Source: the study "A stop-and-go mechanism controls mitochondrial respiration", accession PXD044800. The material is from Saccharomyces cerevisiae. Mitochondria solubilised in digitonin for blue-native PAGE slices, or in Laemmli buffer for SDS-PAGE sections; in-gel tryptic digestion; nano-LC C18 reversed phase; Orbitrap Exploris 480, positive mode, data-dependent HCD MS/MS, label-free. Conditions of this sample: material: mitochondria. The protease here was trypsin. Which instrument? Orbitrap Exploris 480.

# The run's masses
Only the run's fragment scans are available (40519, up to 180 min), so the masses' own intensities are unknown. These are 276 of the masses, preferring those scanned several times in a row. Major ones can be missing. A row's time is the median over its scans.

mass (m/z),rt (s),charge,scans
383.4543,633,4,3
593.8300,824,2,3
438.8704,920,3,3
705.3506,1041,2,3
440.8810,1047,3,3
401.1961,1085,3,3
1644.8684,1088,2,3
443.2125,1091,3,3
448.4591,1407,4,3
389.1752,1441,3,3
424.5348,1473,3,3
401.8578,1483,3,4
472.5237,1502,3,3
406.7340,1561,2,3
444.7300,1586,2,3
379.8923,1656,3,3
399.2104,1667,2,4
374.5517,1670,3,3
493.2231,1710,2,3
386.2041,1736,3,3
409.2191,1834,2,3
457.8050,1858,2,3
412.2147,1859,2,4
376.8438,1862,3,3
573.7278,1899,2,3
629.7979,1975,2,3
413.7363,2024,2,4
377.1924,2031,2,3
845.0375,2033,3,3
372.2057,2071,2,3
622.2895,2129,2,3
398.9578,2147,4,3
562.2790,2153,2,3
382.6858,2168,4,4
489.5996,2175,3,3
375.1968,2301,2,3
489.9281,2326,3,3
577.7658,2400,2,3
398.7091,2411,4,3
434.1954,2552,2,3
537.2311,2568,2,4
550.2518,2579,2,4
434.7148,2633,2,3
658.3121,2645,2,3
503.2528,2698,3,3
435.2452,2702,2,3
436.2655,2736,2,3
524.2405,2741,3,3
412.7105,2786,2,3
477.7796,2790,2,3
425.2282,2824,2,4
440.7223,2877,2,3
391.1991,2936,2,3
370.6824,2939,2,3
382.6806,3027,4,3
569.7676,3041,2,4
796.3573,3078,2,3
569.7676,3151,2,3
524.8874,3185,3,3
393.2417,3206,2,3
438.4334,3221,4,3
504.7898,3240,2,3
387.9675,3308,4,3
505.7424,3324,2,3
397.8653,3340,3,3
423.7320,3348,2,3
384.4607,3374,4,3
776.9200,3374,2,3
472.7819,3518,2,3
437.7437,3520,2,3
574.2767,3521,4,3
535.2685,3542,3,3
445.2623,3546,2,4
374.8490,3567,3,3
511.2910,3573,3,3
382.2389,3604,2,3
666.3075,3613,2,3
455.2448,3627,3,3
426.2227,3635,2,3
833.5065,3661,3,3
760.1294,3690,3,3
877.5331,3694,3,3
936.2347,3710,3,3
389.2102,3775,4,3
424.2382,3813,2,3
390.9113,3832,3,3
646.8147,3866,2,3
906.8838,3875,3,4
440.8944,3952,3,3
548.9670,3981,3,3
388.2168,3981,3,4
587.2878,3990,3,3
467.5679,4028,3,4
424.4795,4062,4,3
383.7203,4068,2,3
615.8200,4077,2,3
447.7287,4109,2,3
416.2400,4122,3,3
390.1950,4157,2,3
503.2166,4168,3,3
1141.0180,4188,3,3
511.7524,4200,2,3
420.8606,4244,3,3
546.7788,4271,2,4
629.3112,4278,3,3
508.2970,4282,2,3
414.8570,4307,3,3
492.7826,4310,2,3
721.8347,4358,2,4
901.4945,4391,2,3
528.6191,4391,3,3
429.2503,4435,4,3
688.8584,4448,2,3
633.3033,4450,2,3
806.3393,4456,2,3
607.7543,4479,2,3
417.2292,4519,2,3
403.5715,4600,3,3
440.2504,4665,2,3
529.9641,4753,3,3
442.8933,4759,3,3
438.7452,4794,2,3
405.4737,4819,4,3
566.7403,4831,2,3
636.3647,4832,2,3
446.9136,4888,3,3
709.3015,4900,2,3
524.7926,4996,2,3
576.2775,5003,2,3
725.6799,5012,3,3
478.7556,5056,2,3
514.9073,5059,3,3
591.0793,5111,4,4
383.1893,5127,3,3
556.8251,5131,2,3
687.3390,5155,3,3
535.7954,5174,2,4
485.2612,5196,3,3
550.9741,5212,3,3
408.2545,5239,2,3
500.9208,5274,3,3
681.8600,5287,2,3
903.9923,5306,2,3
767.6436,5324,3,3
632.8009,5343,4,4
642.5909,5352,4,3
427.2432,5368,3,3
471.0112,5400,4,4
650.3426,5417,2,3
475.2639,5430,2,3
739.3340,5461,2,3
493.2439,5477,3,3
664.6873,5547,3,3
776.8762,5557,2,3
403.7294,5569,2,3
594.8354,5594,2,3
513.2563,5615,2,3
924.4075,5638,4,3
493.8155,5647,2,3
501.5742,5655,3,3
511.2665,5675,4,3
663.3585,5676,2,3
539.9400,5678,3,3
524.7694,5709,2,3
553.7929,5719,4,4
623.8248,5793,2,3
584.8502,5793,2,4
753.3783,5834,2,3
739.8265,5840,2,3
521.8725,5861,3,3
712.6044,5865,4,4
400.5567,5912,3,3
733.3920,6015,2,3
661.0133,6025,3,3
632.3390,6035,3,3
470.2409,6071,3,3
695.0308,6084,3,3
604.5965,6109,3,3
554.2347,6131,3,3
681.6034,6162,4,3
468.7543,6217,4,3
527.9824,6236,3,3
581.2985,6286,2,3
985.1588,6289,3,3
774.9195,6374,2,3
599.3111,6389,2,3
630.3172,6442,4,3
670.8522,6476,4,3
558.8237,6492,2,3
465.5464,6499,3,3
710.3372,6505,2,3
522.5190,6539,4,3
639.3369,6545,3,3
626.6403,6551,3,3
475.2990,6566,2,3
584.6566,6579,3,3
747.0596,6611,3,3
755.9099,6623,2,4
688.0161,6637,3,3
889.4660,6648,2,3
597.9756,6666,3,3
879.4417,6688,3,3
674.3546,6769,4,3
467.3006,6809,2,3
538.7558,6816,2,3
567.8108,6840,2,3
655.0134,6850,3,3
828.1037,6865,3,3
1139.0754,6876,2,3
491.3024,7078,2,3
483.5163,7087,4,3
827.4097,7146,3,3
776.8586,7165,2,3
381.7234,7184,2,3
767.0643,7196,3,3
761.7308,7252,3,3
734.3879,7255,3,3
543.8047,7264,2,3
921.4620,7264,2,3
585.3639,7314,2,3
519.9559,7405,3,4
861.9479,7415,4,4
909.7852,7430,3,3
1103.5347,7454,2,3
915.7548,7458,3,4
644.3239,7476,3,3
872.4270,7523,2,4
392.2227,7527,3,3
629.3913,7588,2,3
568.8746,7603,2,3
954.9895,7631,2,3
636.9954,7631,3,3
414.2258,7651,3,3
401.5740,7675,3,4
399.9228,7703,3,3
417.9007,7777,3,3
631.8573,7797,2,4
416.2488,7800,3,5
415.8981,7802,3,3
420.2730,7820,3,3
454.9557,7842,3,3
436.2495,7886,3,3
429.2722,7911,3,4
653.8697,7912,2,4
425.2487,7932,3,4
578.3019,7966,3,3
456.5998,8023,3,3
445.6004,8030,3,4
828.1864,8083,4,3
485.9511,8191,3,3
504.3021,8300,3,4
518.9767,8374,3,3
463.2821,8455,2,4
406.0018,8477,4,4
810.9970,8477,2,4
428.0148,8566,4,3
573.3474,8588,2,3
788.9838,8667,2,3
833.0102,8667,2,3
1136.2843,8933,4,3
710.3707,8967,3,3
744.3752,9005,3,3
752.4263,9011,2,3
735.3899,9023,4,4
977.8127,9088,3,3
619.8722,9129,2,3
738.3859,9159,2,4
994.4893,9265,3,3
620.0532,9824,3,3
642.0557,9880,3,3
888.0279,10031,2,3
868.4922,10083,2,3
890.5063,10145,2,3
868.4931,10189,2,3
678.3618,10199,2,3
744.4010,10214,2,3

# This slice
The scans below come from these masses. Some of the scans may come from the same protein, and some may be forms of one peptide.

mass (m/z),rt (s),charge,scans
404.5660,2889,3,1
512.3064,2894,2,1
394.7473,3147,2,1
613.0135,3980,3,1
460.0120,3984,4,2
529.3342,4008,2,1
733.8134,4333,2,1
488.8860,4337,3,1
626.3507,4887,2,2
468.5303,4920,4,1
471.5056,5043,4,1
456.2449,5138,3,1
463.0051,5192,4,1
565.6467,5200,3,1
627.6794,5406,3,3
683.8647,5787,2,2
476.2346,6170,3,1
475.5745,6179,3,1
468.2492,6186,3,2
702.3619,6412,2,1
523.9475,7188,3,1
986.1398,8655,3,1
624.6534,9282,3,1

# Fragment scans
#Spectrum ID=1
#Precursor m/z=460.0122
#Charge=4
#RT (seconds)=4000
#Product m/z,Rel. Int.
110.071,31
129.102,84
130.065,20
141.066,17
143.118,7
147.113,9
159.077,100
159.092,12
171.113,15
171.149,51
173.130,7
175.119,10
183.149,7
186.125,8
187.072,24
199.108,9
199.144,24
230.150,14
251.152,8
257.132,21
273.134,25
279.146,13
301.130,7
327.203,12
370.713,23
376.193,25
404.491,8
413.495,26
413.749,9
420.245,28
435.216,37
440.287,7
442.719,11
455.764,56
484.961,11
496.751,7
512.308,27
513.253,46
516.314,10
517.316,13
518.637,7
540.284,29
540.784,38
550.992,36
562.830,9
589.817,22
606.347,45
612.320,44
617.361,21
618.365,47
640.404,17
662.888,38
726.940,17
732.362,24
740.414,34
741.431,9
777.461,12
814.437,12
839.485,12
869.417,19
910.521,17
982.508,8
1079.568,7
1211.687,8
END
Best candidate: DAPTKISTLAVKVHGGSR, probability 99%
Protein: Cytochrome b-c1 complex subunit 2, mitochondrial (QCR2, P07257)
Annotated peaks: 175.12 is y1, 376.19 is y4, 513.25 is y5, 257.13 is y5++, 612.32 is y6, 740.41 is y7, 370.71 is y7++, 839.49 is y8, 420.25 is y8++, 910.52 is y9, 455.76 is y9++, 512.31 is y10++, 562.83 is y11++, 1211.69 is y12, 606.35 is y12++, 726.94 is y14++, 484.96 is y14+++, 777.46 is y15++, 518.64 is y15+++, 550.99 is y16+++, 413.50 is y16++++, 187.07 is b2, 814.44 is b8, 662.89 is b13++, 159.08 is a2, 143.12 is int. AV-CO, 171.11 is int. AV, 199.11 is int. PT, 230.15 is int. TK, 327.20 is int. PTK, 440.29 is int. PTKI, 110.07 is imm(H), 413.75 is y16++++ isotope

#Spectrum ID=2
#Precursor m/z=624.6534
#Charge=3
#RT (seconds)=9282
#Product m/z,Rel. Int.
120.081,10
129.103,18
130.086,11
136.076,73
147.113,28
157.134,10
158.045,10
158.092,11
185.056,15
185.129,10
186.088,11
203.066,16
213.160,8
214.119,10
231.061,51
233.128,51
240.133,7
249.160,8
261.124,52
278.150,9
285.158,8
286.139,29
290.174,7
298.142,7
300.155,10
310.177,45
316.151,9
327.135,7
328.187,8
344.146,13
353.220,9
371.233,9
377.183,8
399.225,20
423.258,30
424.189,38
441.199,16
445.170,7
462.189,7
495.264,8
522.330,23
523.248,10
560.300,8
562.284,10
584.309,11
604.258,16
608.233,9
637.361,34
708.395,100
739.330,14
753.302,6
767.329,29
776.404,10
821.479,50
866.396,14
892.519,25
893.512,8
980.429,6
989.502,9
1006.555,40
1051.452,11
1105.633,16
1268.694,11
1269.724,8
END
Best candidate: DDLPYYVNALADVLYK, probability 99%
Protein: Cytochrome b-c1 complex subunit 2, mitochondrial (QCR2, P07257)
Annotated peaks: 147.11 is y1, 310.18 is y2, 423.26 is y3, 522.33 is y4, 637.36 is y5, 708.40 is y6, 821.48 is y7, 892.52 is y8, 1006.56 is y9, 1105.63 is y10, 1268.69 is y11, 231.06 is b2, 344.15 is b3, 441.20 is b4, 604.26 is b5, 767.33 is b6, 866.40 is b7, 980.43 is b8, 129.10 is y1-H2O, 130.09 is y1-NH3, 495.26 is y9-NH3++, 203.07 is a2, 316.15 is a3, 739.33 is a6, 157.13 is int. AL-CO, 158.09 is int. NA-CO, 185.13 is int. AL, 186.09 is int. NA, 213.16 is int. VL, 214.12 is int. VN, 233.13 is int. PY-CO, 261.12 is int. PY, 285.16 is int. VNA, 286.14 is int. ADV, 300.16 is int. LAD, 327.14 is int. YY, 328.19 is int. DVL, 377.18 is int. YVN, 399.23 is int. LADV, 424.19 is int. PYY, 136.08 is imm(Y)

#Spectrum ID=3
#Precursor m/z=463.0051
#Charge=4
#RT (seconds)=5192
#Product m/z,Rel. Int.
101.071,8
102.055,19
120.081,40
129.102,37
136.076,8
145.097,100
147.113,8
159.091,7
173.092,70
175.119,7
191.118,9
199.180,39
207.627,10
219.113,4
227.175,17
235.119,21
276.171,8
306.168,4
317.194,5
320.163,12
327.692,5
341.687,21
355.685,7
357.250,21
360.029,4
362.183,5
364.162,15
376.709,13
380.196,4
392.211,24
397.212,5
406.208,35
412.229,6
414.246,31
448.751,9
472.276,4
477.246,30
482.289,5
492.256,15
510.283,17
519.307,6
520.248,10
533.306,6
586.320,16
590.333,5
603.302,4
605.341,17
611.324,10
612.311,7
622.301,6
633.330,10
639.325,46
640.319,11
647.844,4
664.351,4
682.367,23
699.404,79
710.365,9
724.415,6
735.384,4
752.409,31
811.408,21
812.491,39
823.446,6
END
Best candidate: TAFKPHELT(-18.01)ESVLPAAR, probability 35%; alternatively TAFKPHELTES(-18.01)VLPAAR, probability 25%; alternatively TAFKPHELTE(-18.01)SVLPAAR, probability 25%
Same sequence; the site is what is uncertain.
Protein: Cytochrome b-c1 complex subunit 2, mitochondrial (QCR2, P07257)
Annotated peaks, taking the likeliest candidate: 175.12 is y1, 317.19 is y3, 414.25 is y4, 207.63 is y4++, 173.09 is b2, 320.16 is b3, 682.37 is b6, 341.69 is b6++, 811.41 is b7, 406.21 is b7++, 612.31 is b11++, 664.35 is b6-H2O, 603.30 is b11-H2O++, 145.10 is a2, 362.18 is int. HEL-H2O, 364.16 is int. PHE, 380.20 is int. HEL, 477.25 is int. PHEL, 492.26 is int. KPHE, 510.28 is int. FKPH, 102.06 is imm(E), 120.08 is imm(F)

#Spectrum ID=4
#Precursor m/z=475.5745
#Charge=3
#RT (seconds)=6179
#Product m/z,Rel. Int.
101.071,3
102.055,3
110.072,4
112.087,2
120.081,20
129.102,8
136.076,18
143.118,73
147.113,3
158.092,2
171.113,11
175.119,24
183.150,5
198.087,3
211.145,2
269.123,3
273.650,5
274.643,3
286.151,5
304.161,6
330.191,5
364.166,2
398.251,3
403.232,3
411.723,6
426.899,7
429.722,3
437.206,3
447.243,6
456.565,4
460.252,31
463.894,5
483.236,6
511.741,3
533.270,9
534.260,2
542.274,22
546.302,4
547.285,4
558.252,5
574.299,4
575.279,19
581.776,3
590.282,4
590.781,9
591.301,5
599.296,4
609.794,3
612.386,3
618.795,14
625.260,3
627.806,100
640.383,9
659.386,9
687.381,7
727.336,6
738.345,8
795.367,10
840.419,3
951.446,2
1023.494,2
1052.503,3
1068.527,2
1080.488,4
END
Best candidate: not identified

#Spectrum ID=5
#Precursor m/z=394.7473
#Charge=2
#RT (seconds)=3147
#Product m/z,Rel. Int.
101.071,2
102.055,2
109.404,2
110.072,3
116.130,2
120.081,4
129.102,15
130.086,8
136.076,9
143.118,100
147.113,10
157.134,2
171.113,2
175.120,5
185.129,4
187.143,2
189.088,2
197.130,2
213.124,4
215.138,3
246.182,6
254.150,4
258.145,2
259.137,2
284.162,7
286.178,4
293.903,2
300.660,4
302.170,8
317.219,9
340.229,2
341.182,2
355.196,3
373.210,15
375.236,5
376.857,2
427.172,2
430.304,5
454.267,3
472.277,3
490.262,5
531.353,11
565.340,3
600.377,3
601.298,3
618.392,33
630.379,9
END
Best candidate: (+57.02)-ISTLAVK, probability 85%
Protein: Cytochrome b-c1 complex subunit 2, mitochondrial (QCR2, P07257)
Annotated peaks: 147.11 is y1, 246.18 is y2, 317.22 is y3, 430.30 is y4, 531.35 is y5, 618.39 is y6, 171.11 is b1, 258.15 is b2, 472.28 is b4, 129.10 is y1-H2O, 130.09 is y1-NH3, 600.38 is y6-H2O, 341.18 is b3-H2O, 454.27 is b4-H2O, 143.12 is a1, 157.13 is int. LA-CO, 185.13 is int. LA, 187.14 is int. TL-CO, 189.09 is int. ST, 197.13 is int. TL-H2O, 215.14 is int. TL, 284.16 is int. STL-H2O, 286.18 is int. TLA, 302.17 is int. STL, 373.21 is int. STLA

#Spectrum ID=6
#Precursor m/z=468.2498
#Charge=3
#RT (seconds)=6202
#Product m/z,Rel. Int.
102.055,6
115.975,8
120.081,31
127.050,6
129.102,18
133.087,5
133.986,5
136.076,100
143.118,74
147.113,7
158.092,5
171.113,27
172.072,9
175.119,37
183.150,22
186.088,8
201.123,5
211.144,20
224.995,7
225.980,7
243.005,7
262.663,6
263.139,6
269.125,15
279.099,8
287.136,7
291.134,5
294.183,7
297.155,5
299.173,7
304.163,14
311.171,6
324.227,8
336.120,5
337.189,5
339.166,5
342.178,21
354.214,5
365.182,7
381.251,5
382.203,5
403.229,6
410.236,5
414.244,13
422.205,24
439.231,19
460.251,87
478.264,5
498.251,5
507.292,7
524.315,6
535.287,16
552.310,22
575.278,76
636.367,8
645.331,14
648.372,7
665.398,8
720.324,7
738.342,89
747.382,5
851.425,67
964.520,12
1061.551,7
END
Best candidate: GLGNPLLYDGVER, probability 99%
Protein: Cytochrome b-c1 complex subunit 2, mitochondrial (QCR2, P07257)
Annotated peaks: 175.12 is y1, 304.16 is y2, 403.23 is y3, 460.25 is y4, 575.28 is y5, 738.34 is y6, 851.43 is y7, 171.11 is b2, 342.18 is b4, 439.23 is b5, 552.31 is b6, 665.40 is b7, 158.09 is y1-NH3, 287.14 is y2-NH3, 720.32 is y6-H2O, 422.21 is b5-NH3, 535.29 is b6-NH3, 648.37 is b7-NH3, 143.12 is a2, 524.32 is a6, 172.07 is int. GN, 183.15 is int. PL-CO, 211.14 is int. PL, 269.13 is int. GNP, 279.10 is int. YD, 324.23 is int. PLL, 336.12 is int. YDG, 102.06 is imm(E), 136.08 is imm(Y)

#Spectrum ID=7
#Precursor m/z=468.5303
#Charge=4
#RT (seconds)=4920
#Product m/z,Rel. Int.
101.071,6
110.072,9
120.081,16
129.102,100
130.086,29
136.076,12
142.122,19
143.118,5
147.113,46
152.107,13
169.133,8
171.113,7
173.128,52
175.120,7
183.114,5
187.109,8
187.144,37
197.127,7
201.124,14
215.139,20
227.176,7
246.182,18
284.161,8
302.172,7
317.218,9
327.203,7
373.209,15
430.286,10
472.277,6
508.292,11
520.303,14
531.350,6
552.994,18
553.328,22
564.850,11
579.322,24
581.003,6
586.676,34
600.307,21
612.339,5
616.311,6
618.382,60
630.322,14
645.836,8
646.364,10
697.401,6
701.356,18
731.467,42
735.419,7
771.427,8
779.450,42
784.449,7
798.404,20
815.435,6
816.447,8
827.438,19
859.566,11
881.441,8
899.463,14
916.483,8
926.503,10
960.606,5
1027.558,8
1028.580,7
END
Compared with scan 5, the neutral mass is about 1082.61 Da heavier. Recurring here: scan 5's y1, y2, y3, y5 and y6.
Best candidate: LTVSARDAPTKISTLAVK, probability 99%
Protein: Cytochrome b-c1 complex subunit 2, mitochondrial (QCR2, P07257)
Annotated peaks: 147.11 is y1, 246.18 is y2, 317.22 is y3, 531.35 is y5, 618.38 is y6, 731.47 is y7, 859.57 is y8, 430.29 is y8++, 960.61 is y9, 564.85 is y11++, 779.45 is y15++, 552.99 is y16+++, 586.68 is y17+++, 215.14 is b2, 472.28 is b5, 129.10 is y1-H2O, 130.09 is y1-NH3, 197.13 is b2-H2O, 187.14 is a2, 284.16 is int. IST-H2O, 302.17 is int. IST, 327.20 is int. PTK, 373.21 is int. STLA, 553.33 is y16+++ isotope

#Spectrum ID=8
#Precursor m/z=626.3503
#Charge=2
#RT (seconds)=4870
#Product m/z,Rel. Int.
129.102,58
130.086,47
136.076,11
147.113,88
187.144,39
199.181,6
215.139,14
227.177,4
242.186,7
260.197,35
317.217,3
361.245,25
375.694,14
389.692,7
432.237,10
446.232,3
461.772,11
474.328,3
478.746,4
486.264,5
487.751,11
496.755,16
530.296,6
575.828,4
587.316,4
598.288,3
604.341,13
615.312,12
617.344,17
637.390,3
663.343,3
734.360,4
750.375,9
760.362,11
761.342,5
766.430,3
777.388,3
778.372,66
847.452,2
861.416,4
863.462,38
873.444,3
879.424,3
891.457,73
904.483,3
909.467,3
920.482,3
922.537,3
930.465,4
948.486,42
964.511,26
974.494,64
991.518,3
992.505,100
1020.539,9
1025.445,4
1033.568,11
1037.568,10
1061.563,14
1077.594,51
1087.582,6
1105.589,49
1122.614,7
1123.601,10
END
Best candidate: TLDREYITLK, probability 99%
Protein: Cytochrome b-c1 complex subunit 2, mitochondrial (QCR2, P07257)
Annotated peaks: 147.11 is y1, 260.20 is y2, 361.25 is y3, 474.33 is y4, 637.39 is y5, 766.43 is y6, 922.54 is y7, 461.77 is y7++, 1037.57 is y8, 575.83 is y9++, 215.14 is b2, 486.26 is b4, 615.31 is b5, 778.37 is b6, 389.69 is b6++, 891.46 is b7, 446.23 is b7++, 992.51 is b8, 496.76 is b8++, 1105.59 is b9, 129.10 is y1-H2O, 130.09 is y1-NH3, 242.19 is y2-H2O, 1020.54 is y8-NH3, 598.29 is b5-NH3, 760.36 is b6-H2O, 761.34 is b6-NH3, 873.44 is b7-H2O, 974.49 is b8-H2O, 487.75 is b8-H2O++, 1087.58 is b9-H2O, 187.14 is a2, 587.32 is a5, 750.38 is a6, 863.46 is a7, 964.51 is a8, 1077.59 is a9, 617.34 is precursor-H2O++, 136.08 is imm(Y)

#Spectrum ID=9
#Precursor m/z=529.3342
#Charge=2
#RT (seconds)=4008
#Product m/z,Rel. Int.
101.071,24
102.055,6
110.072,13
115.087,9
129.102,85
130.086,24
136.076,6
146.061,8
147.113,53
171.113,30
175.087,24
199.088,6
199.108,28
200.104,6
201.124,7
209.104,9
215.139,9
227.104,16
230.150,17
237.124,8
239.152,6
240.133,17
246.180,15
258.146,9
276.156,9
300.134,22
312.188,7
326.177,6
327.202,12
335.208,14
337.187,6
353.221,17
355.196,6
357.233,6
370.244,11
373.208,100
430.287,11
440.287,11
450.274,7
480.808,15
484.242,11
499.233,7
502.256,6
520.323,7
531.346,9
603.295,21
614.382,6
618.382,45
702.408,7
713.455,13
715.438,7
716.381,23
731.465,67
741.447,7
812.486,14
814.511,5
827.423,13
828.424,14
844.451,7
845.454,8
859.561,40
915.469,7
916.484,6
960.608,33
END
Against scan 5, the neutral mass is about 269.17 Da heavier. Recurring here: that scan's y1, y2, y5 and y6. Shifted by that mass: that scan's b1 to 440.29 (b4 here), b4 to 741.45 (b7 here).
Best candidate: PTKISTLAVK, probability 99%
Protein: Cytochrome b-c1 complex subunit 2, mitochondrial (QCR2, P07257)
Annotated peaks: 147.11 is y1, 246.18 is y2, 531.35 is y5, 618.38 is y6, 731.47 is y7, 859.56 is y8, 430.29 is y8++, 960.61 is y9, 480.81 is y9++, 199.11 is b2, 327.20 is b3, 440.29 is b4, 741.45 is b7, 812.49 is b8, 129.10 is y1-H2O, 130.09 is y1-NH3, 713.46 is y7-H2O, 357.23 is y7-H2O++, 171.11 is a2, 201.12 is int. IS, 215.14 is int. TL, 230.15 is int. TK, 373.21 is int. STLA

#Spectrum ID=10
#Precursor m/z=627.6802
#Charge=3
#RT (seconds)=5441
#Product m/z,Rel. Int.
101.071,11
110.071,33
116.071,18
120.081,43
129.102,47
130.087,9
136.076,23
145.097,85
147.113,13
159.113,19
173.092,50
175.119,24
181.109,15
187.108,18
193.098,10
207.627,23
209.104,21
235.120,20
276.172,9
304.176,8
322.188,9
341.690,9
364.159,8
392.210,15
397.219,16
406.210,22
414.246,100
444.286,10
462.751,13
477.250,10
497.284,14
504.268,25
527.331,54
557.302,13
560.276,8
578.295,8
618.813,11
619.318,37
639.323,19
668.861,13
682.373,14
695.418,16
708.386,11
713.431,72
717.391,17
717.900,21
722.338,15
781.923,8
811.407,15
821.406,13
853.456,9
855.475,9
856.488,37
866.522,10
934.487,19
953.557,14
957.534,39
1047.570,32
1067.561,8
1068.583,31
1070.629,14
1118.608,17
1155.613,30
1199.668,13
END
Best candidate: TAFKPHELTE(+14.02)SVLPAAR, probability 90%
Protein: Cytochrome b-c1 complex subunit 2, mitochondrial (QCR2, P07257)
Annotated peaks: 175.12 is y1, 414.25 is y4, 207.63 is y4++, 527.33 is y5, 713.43 is y7, 856.49 is y8, 957.53 is y9, 1070.63 is y10, 1199.67 is y11, 668.86 is y12++, 717.39 is y13++, 173.09 is b2, 682.37 is b6, 341.69 is b6++, 811.41 is b7, 406.21 is b7++, 462.75 is b8++, 397.22 is y4-NH3, 695.42 is y7-H2O, 708.39 is y13-H2O++, 504.27 is b9-H2O++, 619.32 is b11-H2O++, 145.10 is a2, 159.11 is int. SV-CO, 187.11 is int. SV, 235.12 is int. PH, 276.17 is int. FK, 364.16 is int. PHE, 477.25 is int. PHEL, 578.30 is int. PHELT, 110.07 is imm(H), 120.08 is imm(F)

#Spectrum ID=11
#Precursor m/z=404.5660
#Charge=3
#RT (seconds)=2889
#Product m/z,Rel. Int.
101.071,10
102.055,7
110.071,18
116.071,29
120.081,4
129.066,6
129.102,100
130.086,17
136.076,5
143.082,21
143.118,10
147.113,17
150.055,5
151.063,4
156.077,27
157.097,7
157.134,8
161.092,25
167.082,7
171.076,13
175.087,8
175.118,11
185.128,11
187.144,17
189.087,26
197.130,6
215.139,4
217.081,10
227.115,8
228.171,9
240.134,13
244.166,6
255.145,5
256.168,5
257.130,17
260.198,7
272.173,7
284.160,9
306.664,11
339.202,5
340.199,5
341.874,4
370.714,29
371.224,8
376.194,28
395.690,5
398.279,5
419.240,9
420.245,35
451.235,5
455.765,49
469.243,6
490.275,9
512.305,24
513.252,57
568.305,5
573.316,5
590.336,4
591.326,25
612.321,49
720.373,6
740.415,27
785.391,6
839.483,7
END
Against scan 1, this peptide measures about 625.34 Da lighter. Shared peaks include that scan's y5++, y6, y7, y7++, y8, y8++, y9++ and y10++. Shifted by that mass: that scan's b8 to 189.09 (b2 here).
Best candidate: STLAVKVHGGSR, probability 99%
Protein: Cytochrome b-c1 complex subunit 2, mitochondrial (QCR2, P07257)
Annotated peaks: 175.12 is y1, 376.19 is y4, 513.25 is y5, 257.13 is y5++, 612.32 is y6, 306.66 is y6++, 740.42 is y7, 370.71 is y7++, 839.48 is y8, 420.25 is y8++, 455.77 is y9++, 512.31 is y10++, 341.87 is y10+++, 189.09 is b2, 171.08 is b2-H2O, 284.16 is b3-H2O, 161.09 is a2, 157.13 is int. LA-CO, 185.13 is int. LA, 187.14 is int. TL-CO, 197.13 is int. TL-H2O, 215.14 is int. TL, 228.17 is int. VK, 398.28 is int. AVKV, 110.07 is imm(H)

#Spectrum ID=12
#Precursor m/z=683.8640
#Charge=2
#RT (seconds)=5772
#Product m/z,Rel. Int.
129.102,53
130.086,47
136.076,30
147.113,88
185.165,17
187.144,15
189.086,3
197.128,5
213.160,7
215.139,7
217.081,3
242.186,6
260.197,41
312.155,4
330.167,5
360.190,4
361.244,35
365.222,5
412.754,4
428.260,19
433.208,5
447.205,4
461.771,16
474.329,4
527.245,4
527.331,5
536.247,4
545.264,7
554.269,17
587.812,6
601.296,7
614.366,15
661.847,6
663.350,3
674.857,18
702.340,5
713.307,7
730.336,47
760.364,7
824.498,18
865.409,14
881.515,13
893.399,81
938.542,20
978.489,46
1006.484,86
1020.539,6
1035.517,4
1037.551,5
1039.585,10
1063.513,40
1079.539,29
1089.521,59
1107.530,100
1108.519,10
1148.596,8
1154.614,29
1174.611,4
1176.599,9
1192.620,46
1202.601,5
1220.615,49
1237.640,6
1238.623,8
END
Compared with scan 8, this peptide measures about 115.03 Da heavier. Shared peaks include that scan's y1, y2, y3, y4 and y7++. Moved by the same mass, divided by the ion's charge: that scan's b2 to 330.17 (b3 here), b4 to 601.30 (b5 here), b5 to 730.34 (b6 here), b6 to 893.40 (b7 here), b6++ to 447.21 (b7++ here).
Best candidate: (+27.99)-STLDREYITLK, probability 85%
Protein: Cytochrome b-c1 complex subunit 2, mitochondrial (QCR2, P07257)
Annotated peaks: 147.11 is y1, 260.20 is y2, 361.24 is y3, 474.33 is y4, 461.77 is y7++, 217.08 is b2, 330.17 is b3, 601.30 is b5, 730.34 is b6, 893.40 is b7, 447.21 is b7++, 1006.48 is b8, 1107.53 is b9, 554.27 is b9++, 1220.62 is b10, 129.10 is y1-H2O, 130.09 is y1-NH3, 242.19 is y2-H2O, 1020.54 is y8-NH3, 312.16 is b3-H2O, 713.31 is b6-NH3, 1089.52 is b9-H2O, 545.26 is b9-H2O++, 1202.60 is b10-H2O, 189.09 is a2, 702.34 is a6, 865.41 is a7, 978.49 is a8, 1079.54 is a9, 1192.62 is a10, 674.86 is precursor-H2O++, 187.14 is int. TL-CO, 197.13 is int. TL-H2O, 215.14 is int. TL, 136.08 is imm(Y)

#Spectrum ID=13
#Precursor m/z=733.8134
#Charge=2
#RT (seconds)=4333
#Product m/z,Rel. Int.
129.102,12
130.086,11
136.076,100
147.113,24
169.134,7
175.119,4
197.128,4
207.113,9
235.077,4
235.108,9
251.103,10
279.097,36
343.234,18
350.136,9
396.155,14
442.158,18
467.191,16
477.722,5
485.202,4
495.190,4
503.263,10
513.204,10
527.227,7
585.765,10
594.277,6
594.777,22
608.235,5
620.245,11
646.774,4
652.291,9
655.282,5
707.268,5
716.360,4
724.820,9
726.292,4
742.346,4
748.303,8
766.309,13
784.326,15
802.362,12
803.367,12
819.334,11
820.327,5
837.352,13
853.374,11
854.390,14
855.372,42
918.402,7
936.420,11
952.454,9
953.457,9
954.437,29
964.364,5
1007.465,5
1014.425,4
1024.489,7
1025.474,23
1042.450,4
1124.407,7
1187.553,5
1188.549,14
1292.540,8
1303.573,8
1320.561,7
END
Best candidate: YDYAVAEQC(+57.02)PVK with an aluminium ion in place of three protons (+23.958 Da) (unlocalised), probability 90%
Protein: Cytochrome b-c1 complex subunit 2, mitochondrial (QCR2, P07257)
Annotated peaks: 147.11 is y1, 343.23 is y3, 503.26 is y4, 784.33 is y6, 855.37 is y7, 954.44 is y8, 477.72 is y8++, 1025.47 is y9, 1188.55 is y10, 594.78 is y10++, 1303.57 is y11, 652.29 is y11++, 279.10 is b2, 442.16 is b3, 513.20 is b4, 964.36 is b8, 1124.41 is b9, 129.10 is y1-H2O, 130.09 is y1-NH3, 766.31 is y6-H2O, 837.35 is y7-H2O, 936.42 is y8-H2O, 1007.47 is y9-H2O, 585.77 is y10-H2O++, 495.19 is b4-H2O, 251.10 is a2, 724.82 is precursor-H2O++, 169.13 is int. PV-CO, 197.13 is int. PV, 207.11 is int. YA-CO, 235.11 is int. YA, 350.14 is int. DYA, 136.08 is imm(Y)

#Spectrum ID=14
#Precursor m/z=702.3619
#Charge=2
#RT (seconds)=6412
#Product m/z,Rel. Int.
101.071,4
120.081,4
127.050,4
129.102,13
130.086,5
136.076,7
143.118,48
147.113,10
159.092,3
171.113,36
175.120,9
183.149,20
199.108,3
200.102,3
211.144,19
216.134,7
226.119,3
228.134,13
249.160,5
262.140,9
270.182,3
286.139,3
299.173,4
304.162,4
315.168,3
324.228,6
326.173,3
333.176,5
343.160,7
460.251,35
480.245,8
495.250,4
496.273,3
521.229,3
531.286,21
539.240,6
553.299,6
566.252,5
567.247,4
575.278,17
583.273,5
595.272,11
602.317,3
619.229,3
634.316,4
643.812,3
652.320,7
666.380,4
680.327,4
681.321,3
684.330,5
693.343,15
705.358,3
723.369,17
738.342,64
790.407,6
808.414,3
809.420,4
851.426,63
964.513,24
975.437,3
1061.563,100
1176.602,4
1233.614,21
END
Relative to scan 6, this peptide measures about 0.98 Da heavier. The peaks in common include scan 6's b2, y1, y2, y4, y5, y6 and y7. Moved by the same mass: scan 6's b4 to 343.16, b6 to 553.30, b7 to 666.38.
Best candidate: GLGN(+0.98)PLLYDGVER, probability 99%
Protein: Cytochrome b-c1 complex subunit 2, mitochondrial (QCR2, P07257)
Annotated peaks: 175.12 is y1, 304.16 is y2, 460.25 is y4, 575.28 is y5, 738.34 is y6, 851.43 is y7, 964.51 is y8, 1061.56 is y9, 531.29 is y9++, 1233.61 is y11, 171.11 is b2, 228.13 is b3, 343.16 is b4, 553.30 is b6, 666.38 is b7, 143.12 is a2, 315.17 is a4, 183.15 is int. PL-CO, 211.14 is int. PL, 286.14 is int. LGN(+0.98), 324.23 is int. PLL, 326.17 is int. N(+0.98)PL, 602.32 is int. PLLYD, 136.08 is imm(Y)

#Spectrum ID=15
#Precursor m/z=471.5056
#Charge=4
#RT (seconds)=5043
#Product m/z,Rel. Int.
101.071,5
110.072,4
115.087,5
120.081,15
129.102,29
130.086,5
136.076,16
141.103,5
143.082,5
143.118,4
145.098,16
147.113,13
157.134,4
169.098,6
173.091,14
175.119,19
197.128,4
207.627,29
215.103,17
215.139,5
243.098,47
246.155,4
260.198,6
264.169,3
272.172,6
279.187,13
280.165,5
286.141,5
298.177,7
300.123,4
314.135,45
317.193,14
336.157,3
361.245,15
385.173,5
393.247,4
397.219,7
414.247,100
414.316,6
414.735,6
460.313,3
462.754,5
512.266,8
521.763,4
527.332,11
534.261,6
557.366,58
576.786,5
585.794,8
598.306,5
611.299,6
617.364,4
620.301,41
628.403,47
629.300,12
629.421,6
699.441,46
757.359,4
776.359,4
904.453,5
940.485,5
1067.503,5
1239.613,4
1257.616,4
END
Best candidate: TAFKPH(+15.99)ELTESVLPAAR, probability 45%; alternatively TAFKP(+15.99)HELTESVLPAAR, probability 20%
Same sequence; the site is what is uncertain.
Protein: Cytochrome b-c1 complex subunit 2, mitochondrial (QCR2, P07257), if the peptide is right
Annotated peaks, taking the likeliest candidate: 175.12 is y1, 246.16 is y2, 317.19 is y3, 414.25 is y4, 207.63 is y4++, 527.33 is y5, 264.17 is y5++, 173.09 is b2, 940.49 is b8, 585.79 is b10++, 1257.62 is b11, 629.30 is b11++, 397.22 is y4-NH3, 512.27 is b9-H2O++, 576.79 is b10-H2O++, 1239.61 is b11-H2O, 620.30 is b11-H2O++, 145.10 is a2, 110.07 is imm(H), 120.08 is imm(F)

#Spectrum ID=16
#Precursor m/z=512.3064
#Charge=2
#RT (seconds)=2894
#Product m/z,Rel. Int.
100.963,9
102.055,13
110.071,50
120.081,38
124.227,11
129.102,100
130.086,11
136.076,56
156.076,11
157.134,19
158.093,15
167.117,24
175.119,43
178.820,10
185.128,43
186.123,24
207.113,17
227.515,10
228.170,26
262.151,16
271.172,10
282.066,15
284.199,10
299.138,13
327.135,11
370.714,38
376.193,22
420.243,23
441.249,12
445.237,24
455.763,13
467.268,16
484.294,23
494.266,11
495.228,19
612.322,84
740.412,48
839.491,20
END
Against scan 11, the neutral mass is about 188.08 Da lighter. Shared peaks include scan 11's y1, y4, y6, y7, y7++, y8, y8++ and y9++.
Best candidate: LAVKVHGGSR, probability 99%
Protein: Cytochrome b-c1 complex subunit 2, mitochondrial (QCR2, P07257)
Annotated peaks: 175.12 is y1, 262.15 is y2, 376.19 is y4, 612.32 is y6, 740.41 is y7, 370.71 is y7++, 839.49 is y8, 420.24 is y8++, 455.76 is y9++, 185.13 is b2, 284.20 is b3, 158.09 is y1-NH3, 167.12 is b2-H2O, 157.13 is a2, 228.17 is int. VK, 110.07 is imm(H)

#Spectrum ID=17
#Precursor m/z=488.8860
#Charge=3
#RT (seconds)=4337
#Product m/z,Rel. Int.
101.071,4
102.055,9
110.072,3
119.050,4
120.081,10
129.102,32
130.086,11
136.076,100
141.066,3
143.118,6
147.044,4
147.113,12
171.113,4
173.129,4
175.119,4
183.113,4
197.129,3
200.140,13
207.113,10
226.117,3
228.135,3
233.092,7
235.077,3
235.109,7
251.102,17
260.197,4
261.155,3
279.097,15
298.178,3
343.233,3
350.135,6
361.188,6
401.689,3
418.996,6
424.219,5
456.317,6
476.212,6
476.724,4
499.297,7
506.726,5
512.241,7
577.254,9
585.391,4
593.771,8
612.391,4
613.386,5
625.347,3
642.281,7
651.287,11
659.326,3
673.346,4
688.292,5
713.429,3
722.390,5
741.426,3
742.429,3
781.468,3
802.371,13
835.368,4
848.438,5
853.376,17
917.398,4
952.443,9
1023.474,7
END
Compared with scan 13, this peptide measures about 1.98 Da lighter. Shared peaks include scan 13's b2, y1 and y3. Moved by the same mass, divided by the ion's charge: that scan's y7 to 853.38, y8 to 952.44, y8++ to 476.72.
Best candidate: YDYAVAEQC(+57.02)PVK with a sodium ion in place of a proton (+21.982 Da); the site is not settled, probability 90%
Protein: Cytochrome b-c1 complex subunit 2, mitochondrial (QCR2, P07257)
Annotated peaks: 147.11 is y1, 343.23 is y3, 853.38 is y7, 952.44 is y8, 476.72 is y8++, 1023.47 is y9, 512.24 is y9++, 593.77 is y10++, 651.29 is y11++, 279.10 is b2, 129.10 is y1-H2O, 130.09 is y1-NH3, 835.37 is y7-H2O, 642.28 is y11-H2O++, 251.10 is a2, 101.07 is imm(Q), 136.08 is imm(Y)

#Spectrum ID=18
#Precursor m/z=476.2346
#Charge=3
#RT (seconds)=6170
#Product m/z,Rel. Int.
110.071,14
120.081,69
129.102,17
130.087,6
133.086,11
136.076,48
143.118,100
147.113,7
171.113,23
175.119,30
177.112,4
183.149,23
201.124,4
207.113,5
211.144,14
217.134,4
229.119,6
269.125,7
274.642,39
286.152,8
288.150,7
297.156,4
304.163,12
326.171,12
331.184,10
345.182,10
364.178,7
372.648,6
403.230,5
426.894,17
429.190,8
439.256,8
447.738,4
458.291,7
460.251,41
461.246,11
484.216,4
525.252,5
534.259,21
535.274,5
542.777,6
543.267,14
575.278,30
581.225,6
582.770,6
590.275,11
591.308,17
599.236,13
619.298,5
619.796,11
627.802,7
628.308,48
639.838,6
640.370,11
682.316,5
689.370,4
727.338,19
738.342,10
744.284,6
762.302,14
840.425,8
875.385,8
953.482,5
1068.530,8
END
Compared with scan 6, this peptide measures about 23.95 Da heavier. The peaks in common include scan 6's b2, y1, y2, y3 and y4. Moved by the same mass: scan 6's y5 to 599.24, y6 to 762.30, y7 to 875.39.
Best candidate: GLGNPLLYDGVER plus an aluminium ion in place of three protons (+23.958 Da), site not determined, probability 90%
Protein: Cytochrome b-c1 complex subunit 2, mitochondrial (QCR2, P07257)
Annotated peaks: 175.12 is y1, 304.16 is y2, 403.23 is y3, 460.25 is y4, 599.24 is y5, 762.30 is y6, 875.39 is y7, 543.27 is y9++, 171.11 is b2, 286.15 is y2-H2O, 581.23 is y5-H2O, 744.28 is y6-H2O, 372.65 is y6-H2O++, 429.19 is y7-H2O++, 534.26 is y9-H2O++, 619.80 is y11-H2O++, 143.12 is a2, 183.15 is int. PL-CO, 201.12 is int. VE-CO, 211.14 is int. PL, 229.12 is int. VE, 269.13 is int. GNP, 136.08 is imm(Y)

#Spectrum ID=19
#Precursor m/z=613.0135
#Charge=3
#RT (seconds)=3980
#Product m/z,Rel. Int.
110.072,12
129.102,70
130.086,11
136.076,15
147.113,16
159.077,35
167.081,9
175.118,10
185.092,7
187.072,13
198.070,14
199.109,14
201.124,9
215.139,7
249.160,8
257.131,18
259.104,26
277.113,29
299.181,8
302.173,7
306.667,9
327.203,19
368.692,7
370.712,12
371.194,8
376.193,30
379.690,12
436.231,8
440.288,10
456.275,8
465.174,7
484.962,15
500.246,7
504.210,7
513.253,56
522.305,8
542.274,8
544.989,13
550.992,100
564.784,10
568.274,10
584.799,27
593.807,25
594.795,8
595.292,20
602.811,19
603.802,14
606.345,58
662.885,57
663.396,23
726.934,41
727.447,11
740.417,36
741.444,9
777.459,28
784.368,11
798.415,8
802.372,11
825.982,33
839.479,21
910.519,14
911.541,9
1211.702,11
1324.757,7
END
Same neutral mass as scan 1, in a different charge state and at about the same time. The peaks in common include that scan's y7++, y8, y9, y12, y12++, y14++, y15++ and y16+++.
Best candidate: DAPTKISTLAVKVHGGSR, probability 99%
Protein: Cytochrome b-c1 complex subunit 2, mitochondrial (QCR2, P07257)
Annotated peaks: 175.12 is y1, 376.19 is y4, 513.25 is y5, 257.13 is y5++, 306.67 is y6++, 740.42 is y7, 370.71 is y7++, 839.48 is y8, 910.52 is y9, 1211.70 is y12, 606.35 is y12++, 726.93 is y14++, 777.46 is y15++, 825.98 is y16++, 550.99 is y16+++, 187.07 is b2, 1324.76 is b13, 662.89 is b13++, 595.29 is y6-NH3, 159.08 is a2, 199.11 is int. PT, 201.12 is int. IS, 215.14 is int. TL, 302.17 is int. IST, 327.20 is int. PTK, 440.29 is int. PTKI, 110.07 is imm(H)

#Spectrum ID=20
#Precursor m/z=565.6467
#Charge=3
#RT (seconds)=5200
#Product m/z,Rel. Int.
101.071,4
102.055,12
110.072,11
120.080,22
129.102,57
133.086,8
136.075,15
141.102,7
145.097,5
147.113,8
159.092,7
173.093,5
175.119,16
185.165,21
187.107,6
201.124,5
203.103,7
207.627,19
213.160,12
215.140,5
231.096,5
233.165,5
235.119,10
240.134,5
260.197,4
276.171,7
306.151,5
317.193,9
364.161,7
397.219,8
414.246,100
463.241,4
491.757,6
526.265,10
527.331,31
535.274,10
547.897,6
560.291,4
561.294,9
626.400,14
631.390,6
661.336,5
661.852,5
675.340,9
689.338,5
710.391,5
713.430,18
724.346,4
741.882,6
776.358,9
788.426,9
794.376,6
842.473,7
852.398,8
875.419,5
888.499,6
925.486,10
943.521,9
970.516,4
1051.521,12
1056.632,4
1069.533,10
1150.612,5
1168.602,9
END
Against scan 10, this peptide measures about 186.10 Da lighter. Recurring here: that scan's y1, y4, y4++, y5 and y7.
Best candidate: FKPHELTESVLPAAR, probability 98%
Protein: Cytochrome b-c1 complex subunit 2, mitochondrial (QCR2, P07257)
Annotated peaks: 175.12 is y1, 317.19 is y3, 414.25 is y4, 207.63 is y4++, 527.33 is y5, 626.40 is y6, 713.43 is y7, 842.47 is y8, 943.52 is y9, 661.85 is y12++, 710.39 is y13++, 276.17 is b2, 491.76 is b8++, 1069.53 is b9, 535.27 is b9++, 1168.60 is b10, 397.22 is y4-NH3, 1051.52 is b9-H2O, 526.27 is b9-H2O++, 185.17 is int. VL-CO, 187.11 is int. SV, 203.10 is int. TE-CO, 213.16 is int. VL, 215.14 is int. LT, 231.10 is int. TE, 235.12 is int. PH, 240.13 is int. PAA, 364.16 is int. PHE, 102.06 is imm(E), 110.07 is imm(H), 120.08 is imm(F)

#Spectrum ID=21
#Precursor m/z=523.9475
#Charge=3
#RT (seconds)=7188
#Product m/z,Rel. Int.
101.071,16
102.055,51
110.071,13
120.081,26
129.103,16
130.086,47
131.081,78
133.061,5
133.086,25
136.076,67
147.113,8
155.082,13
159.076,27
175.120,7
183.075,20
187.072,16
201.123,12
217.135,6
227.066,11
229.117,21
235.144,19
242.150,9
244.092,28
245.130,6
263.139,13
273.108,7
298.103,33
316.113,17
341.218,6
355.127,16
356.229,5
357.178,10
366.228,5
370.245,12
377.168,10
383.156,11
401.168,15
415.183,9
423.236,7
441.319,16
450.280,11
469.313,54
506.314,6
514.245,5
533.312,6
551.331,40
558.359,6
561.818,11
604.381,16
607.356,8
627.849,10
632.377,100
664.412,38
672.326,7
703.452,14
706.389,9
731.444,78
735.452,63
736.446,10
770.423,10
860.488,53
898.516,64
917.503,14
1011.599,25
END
Best candidate: no peptide assigned

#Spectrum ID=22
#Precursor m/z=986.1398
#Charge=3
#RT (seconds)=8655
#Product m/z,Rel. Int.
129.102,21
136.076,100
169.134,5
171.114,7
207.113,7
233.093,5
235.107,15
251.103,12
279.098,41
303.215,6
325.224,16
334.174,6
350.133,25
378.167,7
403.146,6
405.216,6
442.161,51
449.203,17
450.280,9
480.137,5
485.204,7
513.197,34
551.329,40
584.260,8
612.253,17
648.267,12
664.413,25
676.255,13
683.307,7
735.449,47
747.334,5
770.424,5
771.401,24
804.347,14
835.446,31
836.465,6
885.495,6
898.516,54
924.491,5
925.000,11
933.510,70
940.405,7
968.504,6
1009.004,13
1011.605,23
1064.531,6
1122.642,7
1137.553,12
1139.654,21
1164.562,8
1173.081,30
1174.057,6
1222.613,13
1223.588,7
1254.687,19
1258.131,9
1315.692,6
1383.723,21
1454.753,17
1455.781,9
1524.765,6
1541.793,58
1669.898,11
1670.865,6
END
Against scan 13, this peptide measures about 1489.79 Da heavier. Shared peaks include that scan's b2, b3 and b4. Moved by the same mass, divided by the ion's charge: scan 13's y8++ to 1222.61 (y21++ here).
Best candidate: YDYAVAEQC(+47.98)PVKSAEDQLYAITFRK, probability 90%
Protein: Cytochrome b-c1 complex subunit 2, mitochondrial (QCR2, P07257)
Annotated peaks: 303.22 is y2, 450.28 is y3, 551.33 is y4, 664.41 is y5, 735.45 is y6, 898.52 is y7, 1011.61 is y8, 1139.65 is y9, 1254.69 is y10, 1383.72 is y11, 1454.75 is y12, 1541.79 is y13, 771.40 is y13++, 1669.90 is y14, 835.45 is y14++, 933.51 is y16++, 1009.00 is y17++, 1137.55 is y19++, 1173.08 is y20++, 1222.61 is y21++, 1258.13 is y22++, 279.10 is b2, 442.16 is b3, 513.20 is b4, 683.31 is b6, 940.41 is b8, 129.10 is y1-H2O, 1122.64 is y9-NH3, 1524.77 is y13-NH3, 924.49 is y16-H2O++, 925.00 is y16-NH3++, 1064.53 is y18-NH3++, 1164.56 is y20-NH3++, 251.10 is a2, 485.20 is a4, 171.11 is int. AV, 207.11 is int. YA-CO, 235.11 is int. YA, 325.22 is int. PVK, 334.17 is int. YAV, 350.13 is int. DYA, 403.15 is int. SAED, 405.22 is int. QLY, 449.20 is int. DYAV, 480.14 is int. AEQC(+47.98), 136.08 is imm(Y)

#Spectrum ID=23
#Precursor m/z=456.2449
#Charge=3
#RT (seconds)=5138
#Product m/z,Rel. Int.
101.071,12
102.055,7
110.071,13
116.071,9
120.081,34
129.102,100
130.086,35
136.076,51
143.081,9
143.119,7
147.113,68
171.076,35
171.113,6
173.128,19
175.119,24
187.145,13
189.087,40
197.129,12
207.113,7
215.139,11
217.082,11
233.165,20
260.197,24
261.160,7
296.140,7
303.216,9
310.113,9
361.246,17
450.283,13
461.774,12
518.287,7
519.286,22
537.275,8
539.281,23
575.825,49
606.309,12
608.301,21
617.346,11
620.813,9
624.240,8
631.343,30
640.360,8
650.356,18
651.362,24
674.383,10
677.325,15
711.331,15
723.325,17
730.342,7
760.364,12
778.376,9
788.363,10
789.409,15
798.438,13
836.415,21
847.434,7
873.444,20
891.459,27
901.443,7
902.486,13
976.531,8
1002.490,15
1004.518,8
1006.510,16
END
The same neutral mass as scan 12, in a different charge state, but 11 min earlier. The peaks in common include scan 12's b2, b6, y1, y2, y3 and y7++.
Best candidate: (+27.99)-STLDREYITLK, probability 65%; alternatively ST(+27.99)LDREYITLK, probability 15%; alternatively S(+27.99)TLDREYITLK, probability 10%
Same sequence; the site is what is uncertain.
Protein: Cytochrome b-c1 complex subunit 2, mitochondrial (QCR2, P07257)
Annotated peaks, taking the likeliest candidate: 147.11 is y1, 260.20 is y2, 361.25 is y3, 461.77 is y7++, 519.29 is y8++, 575.83 is y9++, 217.08 is b2, 730.34 is b6, 129.10 is y1-H2O, 130.09 is y1-NH3, 617.35 is y10-H2O++, 189.09 is a2, 102.06 is imm(E), 136.08 is imm(Y)

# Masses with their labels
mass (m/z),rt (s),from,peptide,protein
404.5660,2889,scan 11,STLAVKVHGGSR,QCR2
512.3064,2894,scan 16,LAVKVHGGSR,QCR2
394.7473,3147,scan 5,(+57.02)-ISTLAVK,QCR2
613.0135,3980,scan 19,DAPTKISTLAVKVHGGSR,QCR2
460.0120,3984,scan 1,DAPTKISTLAVKVHGGSR,QCR2
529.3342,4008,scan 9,PTKISTLAVK,QCR2
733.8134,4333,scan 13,YDYAVAEQC(+57.02)PVK + an aluminium ion in place of three protons (+23.958 Da) (site open),QCR2
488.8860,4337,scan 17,"YDYAVAEQC(+57.02)PVK plus a sodium ion in place of a proton (+21.982 Da), site not determined",QCR2
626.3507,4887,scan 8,TLDREYITLK,QCR2
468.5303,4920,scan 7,LTVSARDAPTKISTLAVK,QCR2
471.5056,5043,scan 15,TAFKPH(+15.99)ELTESVLPAAR (only a guess),"QCR2, if the peptide is right"
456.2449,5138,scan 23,(+27.99)-STLDREYITLK (site uncertain),QCR2
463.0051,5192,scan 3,TAFKPHELT(-18.01)ESVLPAAR (site uncertain),QCR2
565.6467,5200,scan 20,FKPHELTESVLPAAR,QCR2
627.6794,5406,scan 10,TAFKPHELTE(+14.02)SVLPAAR,QCR2
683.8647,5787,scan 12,(+27.99)-STLDREYITLK,QCR2
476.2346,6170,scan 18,GLGNPLLYDGVER + an aluminium ion in place of three protons (+23.958 Da) (site open),QCR2
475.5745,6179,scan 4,unknown,-
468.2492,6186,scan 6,GLGNPLLYDGVER,QCR2
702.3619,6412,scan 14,GLGN(+0.98)PLLYDGVER,QCR2
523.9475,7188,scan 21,unknown,-
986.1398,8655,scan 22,YDYAVAEQC(+47.98)PVKSAEDQLYAITFRK,QCR2
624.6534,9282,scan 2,DDLPYYVNALADVLYK,QCR2

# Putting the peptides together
- Scans 1, 2, 3, 5, 6, 7, 8, 9, 10, 11, 12, 13, 14, 16, 17, 18, 19, 20, 22 and 23: 14 peptides of Cytochrome b-c1 complex subunit 2, mitochondrial (QCR2, P07257). These scans cover residues 17-40, 80-90 and 96-166 of its 368 residues. Scan 15 may belong here too.